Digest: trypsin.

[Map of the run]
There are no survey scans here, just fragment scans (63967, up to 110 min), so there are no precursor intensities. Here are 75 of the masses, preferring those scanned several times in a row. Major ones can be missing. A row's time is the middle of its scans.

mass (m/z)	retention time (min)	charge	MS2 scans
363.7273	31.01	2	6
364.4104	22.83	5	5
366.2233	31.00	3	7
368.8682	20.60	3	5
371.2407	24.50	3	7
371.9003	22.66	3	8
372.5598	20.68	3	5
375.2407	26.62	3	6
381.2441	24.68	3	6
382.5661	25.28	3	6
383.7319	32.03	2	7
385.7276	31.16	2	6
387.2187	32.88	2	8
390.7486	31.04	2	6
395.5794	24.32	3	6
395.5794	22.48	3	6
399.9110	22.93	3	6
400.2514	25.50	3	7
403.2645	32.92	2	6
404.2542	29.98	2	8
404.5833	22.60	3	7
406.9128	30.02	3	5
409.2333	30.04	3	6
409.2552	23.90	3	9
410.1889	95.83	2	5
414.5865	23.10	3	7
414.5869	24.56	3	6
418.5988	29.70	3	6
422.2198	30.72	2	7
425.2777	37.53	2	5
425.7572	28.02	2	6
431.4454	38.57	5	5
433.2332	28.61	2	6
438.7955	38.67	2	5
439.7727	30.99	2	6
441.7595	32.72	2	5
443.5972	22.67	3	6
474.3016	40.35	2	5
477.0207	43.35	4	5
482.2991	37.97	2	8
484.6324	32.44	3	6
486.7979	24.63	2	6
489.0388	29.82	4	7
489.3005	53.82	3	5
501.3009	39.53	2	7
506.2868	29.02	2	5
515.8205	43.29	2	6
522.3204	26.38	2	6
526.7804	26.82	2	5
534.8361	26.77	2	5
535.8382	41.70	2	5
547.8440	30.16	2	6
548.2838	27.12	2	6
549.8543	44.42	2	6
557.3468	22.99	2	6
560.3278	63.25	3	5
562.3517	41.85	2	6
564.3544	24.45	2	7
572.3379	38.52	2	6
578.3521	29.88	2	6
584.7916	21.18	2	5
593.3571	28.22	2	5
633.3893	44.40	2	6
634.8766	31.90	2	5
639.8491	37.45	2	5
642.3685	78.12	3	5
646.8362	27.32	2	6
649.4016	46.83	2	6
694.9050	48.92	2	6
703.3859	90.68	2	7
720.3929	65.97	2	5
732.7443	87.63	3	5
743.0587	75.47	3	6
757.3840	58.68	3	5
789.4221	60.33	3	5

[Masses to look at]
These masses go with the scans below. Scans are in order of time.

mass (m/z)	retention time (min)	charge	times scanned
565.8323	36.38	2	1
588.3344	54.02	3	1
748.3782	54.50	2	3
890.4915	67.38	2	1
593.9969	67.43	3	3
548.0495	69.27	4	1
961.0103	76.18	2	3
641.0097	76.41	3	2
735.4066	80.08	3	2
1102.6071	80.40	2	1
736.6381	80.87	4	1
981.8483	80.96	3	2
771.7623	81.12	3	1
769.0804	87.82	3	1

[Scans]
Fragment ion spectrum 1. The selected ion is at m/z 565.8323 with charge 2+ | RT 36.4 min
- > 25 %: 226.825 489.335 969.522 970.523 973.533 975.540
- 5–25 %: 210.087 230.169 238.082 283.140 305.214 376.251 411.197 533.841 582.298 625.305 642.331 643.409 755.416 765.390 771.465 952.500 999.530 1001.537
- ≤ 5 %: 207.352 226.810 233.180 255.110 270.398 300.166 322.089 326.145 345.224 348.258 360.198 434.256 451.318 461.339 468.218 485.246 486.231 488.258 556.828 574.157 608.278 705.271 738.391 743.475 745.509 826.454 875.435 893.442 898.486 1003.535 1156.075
Top hit: (tmtpro)-ALPGQQGR (prob. 95%)
Assigned peaks: 489.335 [b2]; 642.331 [y6]; 376.251 [b1]; 625.305 [y6-NH3]; 283.140 [int. PGQ]; 771.465 [b5]; 755.416 [y7]; 305.214 [intact tag]; 643.409 [b4]; 411.197 [int. PGQQ]; 348.258 [a1]; 461.339 [a2]; 468.218 [int. PGQQG]; 738.391 [y7-NH3]; 743.475 [a5]; 556.828 [precursor-H2O^2]; 360.198 [y3]; 488.258 [y4]

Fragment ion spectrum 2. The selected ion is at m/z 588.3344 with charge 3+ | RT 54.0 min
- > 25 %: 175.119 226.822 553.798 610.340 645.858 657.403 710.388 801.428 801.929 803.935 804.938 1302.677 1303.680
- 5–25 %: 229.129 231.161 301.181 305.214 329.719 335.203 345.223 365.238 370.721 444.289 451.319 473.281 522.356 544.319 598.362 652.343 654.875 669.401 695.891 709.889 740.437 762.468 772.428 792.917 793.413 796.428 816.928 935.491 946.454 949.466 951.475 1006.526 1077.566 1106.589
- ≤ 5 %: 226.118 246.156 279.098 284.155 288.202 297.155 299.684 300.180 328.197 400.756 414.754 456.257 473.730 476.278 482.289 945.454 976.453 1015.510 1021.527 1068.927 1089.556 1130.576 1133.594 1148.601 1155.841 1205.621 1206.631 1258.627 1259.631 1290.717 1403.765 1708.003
Top hit: (tmtpro)-RPGAAAYDLAQVAR (prob. 99%)
Assigned peaks: 553.798 [b8^2]; 657.403 [y6]; 1303.680 [y13 isotope]; 1302.677 [y13]; 645.858 [b10^2]; 610.340 [b9^2]; 175.119 [y1]; 710.388 [b11^2 isotope]; 709.889 [b11^2]; 544.319 [y5]; 772.428 [y7]; 935.491 [y8]; 669.401 [b4-NH3]; 740.437 [b5-NH3]; 598.362 [b3-NH3]; 1006.526 [y9]; 335.203 [b4-NH3^2]; 370.721 [b5-NH3^2]; 1077.566 [y10]; 473.281 [y4]; 229.129 [y2-NH3]; 1106.589 [b8]; 231.161 [b1^2]; 345.223 [y3]; 305.214 [intact tag]; 246.156 [y2]; 299.684 [b3-NH3^2]; 414.754 [b6^2]; 456.257 [y4-NH3]; 328.197 [y3-NH3]; 297.155 [int. PGAA]; 1290.717 [b10]; 1148.601 [y11]; 1206.631 [y12 isotope]; 226.118 [int. PGA]; 1205.621 [y12]; 1089.556 [b8-NH3]; 279.098 [int. YD]

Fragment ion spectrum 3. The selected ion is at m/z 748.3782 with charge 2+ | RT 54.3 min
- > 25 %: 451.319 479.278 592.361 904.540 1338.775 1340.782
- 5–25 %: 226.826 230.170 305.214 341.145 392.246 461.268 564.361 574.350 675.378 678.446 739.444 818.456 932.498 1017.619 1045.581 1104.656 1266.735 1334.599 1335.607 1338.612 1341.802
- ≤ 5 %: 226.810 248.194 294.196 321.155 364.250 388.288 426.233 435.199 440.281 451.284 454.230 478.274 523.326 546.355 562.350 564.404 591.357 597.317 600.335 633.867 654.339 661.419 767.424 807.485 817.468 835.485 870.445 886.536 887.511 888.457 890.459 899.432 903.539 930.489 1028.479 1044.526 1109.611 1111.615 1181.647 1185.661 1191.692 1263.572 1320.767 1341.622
Top hit: (tmtpro)-YEGLYNNYR (prob. 90%)
Assigned peaks: 305.214 [intact tag]; 767.424 [b4]; 899.432 [y7]; 654.339 [b3]; 597.317 [b2]; 930.489 [b5]; 1028.479 [y8]; 440.281 [a1]; 435.199 [y3-NH3]; 321.155 [y2-NH3]; 1044.526 [b6]

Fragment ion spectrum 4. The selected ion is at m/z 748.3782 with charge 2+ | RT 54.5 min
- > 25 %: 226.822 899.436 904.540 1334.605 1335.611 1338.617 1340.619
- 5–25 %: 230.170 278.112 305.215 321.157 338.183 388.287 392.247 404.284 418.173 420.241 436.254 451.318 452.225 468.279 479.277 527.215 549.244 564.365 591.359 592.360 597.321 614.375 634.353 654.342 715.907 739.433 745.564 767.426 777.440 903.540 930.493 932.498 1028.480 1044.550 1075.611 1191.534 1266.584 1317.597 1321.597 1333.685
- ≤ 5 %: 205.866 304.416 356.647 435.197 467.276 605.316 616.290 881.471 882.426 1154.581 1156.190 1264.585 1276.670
Same precursor as scan 3 and at about the same time. The peaks in common include scan 3's b2, b3, b4, b5, y7 and y8.
Top hit: (tmtpro)-YEGLYNNYR (prob. 99%)
Assigned peaks: 899.436 [y7]; 767.426 [b4]; 1028.480 [y8]; 305.215 [intact tag]; 654.342 [b3]; 739.433 [a4]; 930.493 [b5]; 321.157 [y2-NH3]; 452.225 [y3]; 597.321 [b2]; 468.279 [b1]; 549.244 [y4-NH3]; 338.183 [y2]; 435.197 [y3-NH3]

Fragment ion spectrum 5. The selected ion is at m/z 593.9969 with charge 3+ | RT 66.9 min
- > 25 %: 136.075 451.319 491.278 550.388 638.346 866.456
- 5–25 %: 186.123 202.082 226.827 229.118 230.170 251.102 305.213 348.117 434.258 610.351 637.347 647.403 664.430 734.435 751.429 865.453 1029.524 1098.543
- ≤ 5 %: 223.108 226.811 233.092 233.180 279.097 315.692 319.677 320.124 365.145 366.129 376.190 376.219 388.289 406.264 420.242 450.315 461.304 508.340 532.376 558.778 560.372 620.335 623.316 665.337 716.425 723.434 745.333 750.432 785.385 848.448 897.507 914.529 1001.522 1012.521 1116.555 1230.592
Top hit: (tmtpro)-EGFIDYSNVK(tmtpro) (prob. 99%)
Assigned peaks: 866.456 [b5]; 451.319 [y1]; 638.346 [b3]; 136.075 [Y immonium]; 550.388 [y2]; 491.278 [b2]; 751.429 [b4]; 664.430 [y3]; 610.351 [a3]; 251.102 [int. YS]; 734.435 [y4-NH3]; 434.258 [b1]; 647.403 [y3-NH3]; 229.118 [int. ID]; 1098.543 [b7-H2O]; 1029.524 [b6]; 348.117 [int. DYS-H2O]; 305.213 [intact tag]; 202.082 [int. SN]; 723.434 [a4]; 279.097 [int. DY]; 1230.592 [b8]; 233.092 [int. YS-H2O]; 1116.555 [b7]; 1001.522 [a6]; 366.129 [int. DYS]; 620.335 [b3-H2O]; 1012.521 [y6-NH3]; 365.145 [int. YSN]; 914.529 [y5]; 897.507 [y5-NH3]; 223.108 [int. YS-CO]; 848.448 [b5-H2O]; 406.264 [a1]; 532.376 [y2-H2O]

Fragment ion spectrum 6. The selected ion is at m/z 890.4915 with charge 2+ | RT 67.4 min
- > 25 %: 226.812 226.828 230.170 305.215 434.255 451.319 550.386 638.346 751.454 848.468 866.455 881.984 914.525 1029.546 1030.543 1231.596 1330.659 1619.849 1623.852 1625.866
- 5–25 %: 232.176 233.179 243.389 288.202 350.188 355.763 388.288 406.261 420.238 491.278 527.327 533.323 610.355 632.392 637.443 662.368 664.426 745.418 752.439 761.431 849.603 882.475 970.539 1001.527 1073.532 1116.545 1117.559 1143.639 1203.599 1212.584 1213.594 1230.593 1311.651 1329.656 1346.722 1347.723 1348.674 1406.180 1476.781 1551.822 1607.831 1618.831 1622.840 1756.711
The same neutral mass as scan 5, in a different charge state and at about the same time. The peaks in common include that scan's b3, b5, b7, b8, y1, y2, y3 and y5.
Top hit: (tmtpro)-EGFIDYSNVK(tmtpro) (prob. 99%)
Assigned peaks: 451.319 [y1]; 866.455 [b5]; 434.255 [b1]; 638.346 [b3]; 1030.543 [y6 isotope]; 1029.546 [y6]; 751.454 [y4]; 914.525 [y5]; 305.215 [intact tag]; 881.984 [precursor-NH3^2]; 550.386 [y2]; 491.278 [b2]; 664.426 [y3]; 1230.593 [b8]; 610.355 [a3]; 406.261 [a1]; 1329.656 [b9]; 1116.545 [b7]; 1213.594 [b8-H2O isotope]; 1346.722 [y9]; 1311.651 [b9-H2O]; 1212.584 [b8-H2O]

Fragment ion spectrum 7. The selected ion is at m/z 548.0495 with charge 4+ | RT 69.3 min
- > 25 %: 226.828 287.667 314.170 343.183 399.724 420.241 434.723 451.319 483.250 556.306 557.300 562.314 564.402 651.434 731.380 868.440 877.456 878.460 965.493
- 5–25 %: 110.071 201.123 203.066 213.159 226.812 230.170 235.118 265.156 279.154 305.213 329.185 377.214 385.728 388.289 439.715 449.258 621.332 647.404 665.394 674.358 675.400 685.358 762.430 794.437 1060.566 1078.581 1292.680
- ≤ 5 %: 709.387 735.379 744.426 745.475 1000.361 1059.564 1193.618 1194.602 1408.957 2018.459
Top hit: (tmtpro)-DHQIVVDIPHGEAWLR (prob. 99%)
Assigned peaks: 343.183 [b3^2]; 965.493 [y8]; 731.380 [y6]; 557.300 [b2]; 420.241 [b1]; 434.723 [y7^2]; 556.306 [b7^2]; 314.170 [int. VVD]; 483.250 [y8^2]; 399.724 [b4^2]; 868.440 [y7]; 110.071 [H immonium]; 449.258 [b5^2]; 305.213 [intact tag]; 279.154 [b2^2]; 235.118 [int. PH]; 1060.566 [y9-H2O]; 213.159 [int. IV]; 685.358 [b3]; 1078.581 [y9]; 674.358 [y5]; 1292.680 [y11]

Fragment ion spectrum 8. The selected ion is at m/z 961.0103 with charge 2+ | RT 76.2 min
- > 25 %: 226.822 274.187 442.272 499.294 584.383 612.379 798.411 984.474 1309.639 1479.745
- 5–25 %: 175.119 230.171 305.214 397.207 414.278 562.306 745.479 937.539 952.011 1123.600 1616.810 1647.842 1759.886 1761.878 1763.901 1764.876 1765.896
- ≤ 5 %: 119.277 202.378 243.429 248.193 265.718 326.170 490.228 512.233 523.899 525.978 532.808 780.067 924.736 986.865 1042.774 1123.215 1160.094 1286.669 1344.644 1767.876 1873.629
Top hit: (tmtpro)-HGIPIDADYVFDVR (prob. 99%)
Assigned peaks: 274.187 [y2]; 1309.639 [y11]; 612.379 [b3]; 798.411 [y6]; 499.294 [b2]; 984.474 [y8]; 442.272 [b1]; 1479.745 [y13]; 584.383 [a3]; 562.306 [b8^2]; 414.278 [a1]; 175.119 [y1]; 1647.842 [b12]; 952.011 [precursor-H2O^2]; 937.539 [b6]; 1123.600 [b8]; 305.214 [intact tag]; 397.207 [int. PIDA]; 512.233 [int. PIDAD]; 1286.669 [b9]; 326.170 [int. PID]

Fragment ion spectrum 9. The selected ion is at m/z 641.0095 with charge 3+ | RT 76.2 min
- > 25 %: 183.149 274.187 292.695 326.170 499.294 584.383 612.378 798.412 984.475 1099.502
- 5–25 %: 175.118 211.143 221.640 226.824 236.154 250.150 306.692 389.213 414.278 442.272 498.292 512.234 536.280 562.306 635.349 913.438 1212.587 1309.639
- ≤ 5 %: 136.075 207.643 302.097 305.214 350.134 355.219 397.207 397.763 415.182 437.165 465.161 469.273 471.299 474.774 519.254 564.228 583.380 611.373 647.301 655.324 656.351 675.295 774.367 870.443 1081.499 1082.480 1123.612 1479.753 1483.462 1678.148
The same neutral mass as scan 8, at another charge and at about the same time. Shared peaks include that scan's b8, b8^2, y1, y2, y6, y8, y11 and y13.
Top hit: (tmtpro)-HGIPIDADYVFDVR (prob. 99%)
Assigned peaks: 499.294 [b2]; 612.378 [b3]; 274.187 [y2]; 1099.502 [y9]; 584.383 [a3]; 183.149 [int. IP-CO]; 798.412 [y6]; 326.170 [int. PID]; 984.475 [y8]; 250.150 [b2^2]; 913.438 [y7]; 1309.639 [y11]; 1212.587 [y10]; 221.640 [b1^2]; 442.272 [b1]; 512.234 [int. PIDAD]; 635.349 [y5]; 306.692 [b3^2]; 536.280 [y4]; 211.143 [int. IP]; 175.118 [y1]; 562.306 [b8^2]; 414.278 [a1]; 389.213 [y3]; 397.207 [int. PIDA]; 519.254 [y4-NH3]; 355.219 [b4^2]; 136.075 [Y immonium]; 471.299 [a2]; 469.273 [b6^2]; 302.097 [int. DAD]; 465.161 [int. DADY]; 305.214 [intact tag]; 1081.499 [y9-H2O]; 675.295 [int. PIDADY]; 350.134 [int. ADY]; 655.324 [y11^2]; 415.182 [int. IDAD]; 1123.612 [b8]; 1082.480 [y9-NH3]; 1479.753 [y13]

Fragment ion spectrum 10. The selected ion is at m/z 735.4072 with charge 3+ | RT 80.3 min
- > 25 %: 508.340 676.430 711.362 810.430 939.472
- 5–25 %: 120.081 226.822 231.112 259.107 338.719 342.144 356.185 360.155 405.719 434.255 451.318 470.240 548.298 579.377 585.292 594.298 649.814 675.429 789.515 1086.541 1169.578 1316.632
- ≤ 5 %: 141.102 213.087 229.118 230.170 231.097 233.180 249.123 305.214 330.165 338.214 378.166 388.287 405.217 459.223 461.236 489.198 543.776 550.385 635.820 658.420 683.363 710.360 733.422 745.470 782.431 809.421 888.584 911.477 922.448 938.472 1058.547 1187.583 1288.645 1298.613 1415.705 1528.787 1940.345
Top hit: (tmtpro)-ENYVEFTEVLPAGK(tmtpro) (prob. 99%)
Assigned peaks: 676.430 [y4]; 939.472 [b5]; 810.430 [b4]; 711.362 [b3]; 508.340 [y2]; 579.377 [y3]; 338.719 [y4^2]; 360.155 [int. EFT-H2O]; 120.081 [F immonium]; 1316.632 [b8]; 1086.541 [b6]; 548.298 [b2]; 451.318 [y1]; 231.112 [int. FT-H2O]; 789.515 [y5]; 1169.578 [b7-H2O]; 434.255 [b1]; 1415.705 [b9]; 1187.583 [b7]; 231.097 [int. TE]; 782.431 [a4]; 683.363 [a3]; 1298.613 [b8-H2O]; 911.477 [a5]; 229.118 [int. VE]; 305.214 [intact tag]; 249.123 [int. FT]; 213.087 [int. TE-H2O]; 378.166 [int. EFT]; 658.420 [y4-H2O]; 888.584 [y6]; 330.165 [int. TEV]; 1058.547 [a6]; 1528.787 [b10]; 922.448 [b5-NH3]

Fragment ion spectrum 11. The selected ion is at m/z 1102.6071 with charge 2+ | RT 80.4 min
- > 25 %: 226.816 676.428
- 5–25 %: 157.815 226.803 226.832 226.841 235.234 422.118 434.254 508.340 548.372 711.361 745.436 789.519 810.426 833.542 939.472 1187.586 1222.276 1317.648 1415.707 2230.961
The same neutral mass as scan 10, at another charge and at about the same time. Recurring here: scan 10's b3, b4, b5, b7, b9, y2, y4 and y5.
Top hit: (tmtpro)-ENYVEFTEVLPAGK(tmtpro) (prob. 99%)
Assigned peaks: 676.428 [y4]; 711.361 [b3]; 508.340 [y2]; 939.472 [b5]; 810.426 [b4]; 789.519 [y5]; 1415.707 [b9]; 1187.586 [b7]; 434.254 [b1]

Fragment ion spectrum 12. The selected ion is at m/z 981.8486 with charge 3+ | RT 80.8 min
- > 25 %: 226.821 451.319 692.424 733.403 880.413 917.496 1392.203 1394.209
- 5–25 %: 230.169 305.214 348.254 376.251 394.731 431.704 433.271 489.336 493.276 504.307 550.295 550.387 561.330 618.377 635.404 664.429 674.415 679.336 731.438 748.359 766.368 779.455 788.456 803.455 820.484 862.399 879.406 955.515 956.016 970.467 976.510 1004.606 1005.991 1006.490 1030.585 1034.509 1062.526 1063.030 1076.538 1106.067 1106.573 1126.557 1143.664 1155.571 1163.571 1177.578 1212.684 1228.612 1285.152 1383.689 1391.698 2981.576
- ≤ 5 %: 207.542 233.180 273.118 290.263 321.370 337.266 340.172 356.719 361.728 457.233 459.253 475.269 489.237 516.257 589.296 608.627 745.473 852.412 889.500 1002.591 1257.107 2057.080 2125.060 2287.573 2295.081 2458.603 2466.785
Top hit: (tmtpro)-AIEDWDQYRESLEALQGPSK(tmtpro) (prob. 99%)
Assigned peaks: 451.319 [y1]; 692.424 [y4]; 733.403 [b4]; 1106.573 [y16^2 isotope]; 635.404 [y3]; 376.251 [b1]; 674.415 [y4-H2O]; 1034.509 [b6]; 956.016 [y14^2 isotope]; 970.467 [b13^2]; 820.484 [y5]; 1006.490 [b14^2 isotope]; 1063.030 [b15^2 isotope]; 305.214 [intact tag]; 1106.067 [y16^2]; 955.515 [y14^2]; 489.336 [b2]; 1126.557 [b16^2]; 1005.991 [b14^2]; 803.455 [y5-NH3]; 1062.526 [b15^2]; 348.254 [a1]; 1163.571 [y17^2]; 1004.606 [y7]; 618.377 [b3]

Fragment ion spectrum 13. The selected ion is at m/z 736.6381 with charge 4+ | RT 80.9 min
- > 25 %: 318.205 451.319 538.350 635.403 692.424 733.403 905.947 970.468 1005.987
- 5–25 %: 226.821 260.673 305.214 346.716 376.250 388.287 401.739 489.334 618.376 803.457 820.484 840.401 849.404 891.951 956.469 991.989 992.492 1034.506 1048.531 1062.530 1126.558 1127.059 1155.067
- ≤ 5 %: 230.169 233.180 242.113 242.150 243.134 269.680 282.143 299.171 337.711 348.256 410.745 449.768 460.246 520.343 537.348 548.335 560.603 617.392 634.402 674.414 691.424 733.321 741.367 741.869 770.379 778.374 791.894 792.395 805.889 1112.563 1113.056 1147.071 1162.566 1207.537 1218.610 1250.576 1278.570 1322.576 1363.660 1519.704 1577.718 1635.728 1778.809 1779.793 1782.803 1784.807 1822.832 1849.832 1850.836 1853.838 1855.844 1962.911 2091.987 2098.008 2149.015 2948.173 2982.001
Same neutral mass as scan 12, at another charge and at about the same time. Recurring here: that scan's b13^2, b14^2, b15^2, b16^2, y1, y3, y4 and y5.
Top hit: (tmtpro)-AIEDWDQYRESLEALQGPSK(tmtpro) (prob. 99%)
Assigned peaks: 970.468 [b13^2]; 1005.987 [b14^2]; 692.424 [y4]; 538.350 [y2]; 635.403 [y3]; 451.319 [y1]; 318.205 [y3^2]; 733.403 [b4]; 905.947 [b12^2]; 849.404 [b11^2]; 1062.530 [b15^2]; 401.739 [y5-H2O^2]; 803.457 [y5-NH3]; 1034.506 [b6]; 376.250 [b1]; 1127.059 [b16^2 isotope]; 489.334 [b2]; 346.716 [y4^2]; 840.401 [b11-H2O^2]; 618.376 [b3]; 1126.558 [b16^2]; 305.214 [intact tag]; 820.484 [y5]; 1155.067 [b17^2]; 260.673 [y2-H2O^2]; 520.343 [y2-H2O]; 337.711 [y4-H2O^2]; 805.889 [b10^2]; 242.150 [int. LQ]; 741.869 [b9^2 isotope]; 741.367 [b9^2]; 410.745 [y5^2]; 242.113 [int. GPS]; 617.392 [y3-H2O]; 674.414 [y4-H2O]; 1162.566 [b7]; 348.256 [a1]; 243.134 [int. IE]; 299.171 [int. LQG]; 269.680 [y2^2]

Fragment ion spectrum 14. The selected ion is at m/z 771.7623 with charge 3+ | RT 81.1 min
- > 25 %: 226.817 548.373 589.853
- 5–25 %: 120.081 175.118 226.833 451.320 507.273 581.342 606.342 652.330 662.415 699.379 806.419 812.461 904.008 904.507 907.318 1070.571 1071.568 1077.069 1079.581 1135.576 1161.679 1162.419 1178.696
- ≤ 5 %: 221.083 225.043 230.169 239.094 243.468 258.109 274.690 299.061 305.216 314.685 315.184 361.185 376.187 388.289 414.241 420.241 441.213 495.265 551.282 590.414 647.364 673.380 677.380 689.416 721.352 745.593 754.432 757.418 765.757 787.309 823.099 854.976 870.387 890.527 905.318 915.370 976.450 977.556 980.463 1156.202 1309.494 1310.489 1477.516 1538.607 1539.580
Top hit: (tmtpro)-SDVAETLDPLRLPLQGER (prob. 99%)
Assigned peaks: 589.853 [y10^2]; 1135.576 [b8]; 904.507 [b14-NH3^2]; 1178.696 [y10]; 507.273 [b2]; 175.118 [y1]; 699.379 [y6]; 806.419 [b5]; 1161.679 [y10-NH3]; 812.461 [y7]; 606.342 [b3]; 581.342 [y10-NH3^2]; 904.008 [y16^2]; 754.432 [y13^2]; 677.380 [b4]; 305.216 [intact tag]; 765.757 [precursor-H2O^3]; 647.364 [y11^2]; 361.185 [y3]

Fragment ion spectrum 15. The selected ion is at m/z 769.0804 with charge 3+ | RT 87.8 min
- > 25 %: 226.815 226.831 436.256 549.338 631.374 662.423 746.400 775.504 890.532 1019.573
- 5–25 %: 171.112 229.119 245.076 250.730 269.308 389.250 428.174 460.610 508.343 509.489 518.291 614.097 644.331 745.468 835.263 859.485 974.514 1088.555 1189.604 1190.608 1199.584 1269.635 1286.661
Top hit: (tmtpro)-MLLLDEPTNDLDIETLR (prob. 99%)
Assigned peaks: 662.423 [b3]; 549.338 [b2]; 890.532 [b5]; 746.400 [y6]; 631.374 [y5]; 436.256 [b1]; 1019.573 [b6]; 775.504 [b4]; 1286.661 [y11]; 859.485 [y7]; 974.514 [y8]; 389.250 [y3]; 1088.555 [y9]; 1190.608 [y10 isotope]; 1189.604 [y10]; 518.291 [y4]; 428.174 [int. PTND]; 1269.635 [y11-NH3]; 245.076 [int. DE]; 229.119 [int. LD]

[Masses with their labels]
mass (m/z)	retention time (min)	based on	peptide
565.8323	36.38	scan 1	(tmtpro)-ALPGQQGR
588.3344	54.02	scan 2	(tmtpro)-RPGAAAYDLAQVAR
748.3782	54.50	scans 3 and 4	(tmtpro)-YEGLYNNYR
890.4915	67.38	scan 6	(tmtpro)-EGFIDYSNVK(tmtpro)
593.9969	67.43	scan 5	(tmtpro)-EGFIDYSNVK(tmtpro)
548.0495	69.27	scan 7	(tmtpro)-DHQIVVDIPHGEAWLR
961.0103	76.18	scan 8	(tmtpro)-HGIPIDADYVFDVR
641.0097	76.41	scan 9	(tmtpro)-HGIPIDADYVFDVR
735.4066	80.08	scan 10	(tmtpro)-ENYVEFTEVLPAGK(tmtpro)
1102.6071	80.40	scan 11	(tmtpro)-ENYVEFTEVLPAGK(tmtpro)
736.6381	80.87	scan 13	(tmtpro)-AIEDWDQYRESLEALQGPSK(tmtpro)
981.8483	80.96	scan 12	(tmtpro)-AIEDWDQYRESLEALQGPSK(tmtpro)
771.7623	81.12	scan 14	(tmtpro)-SDVAETLDPLRLPLQGER
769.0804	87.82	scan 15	(tmtpro)-MLLLDEPTNDLDIETLR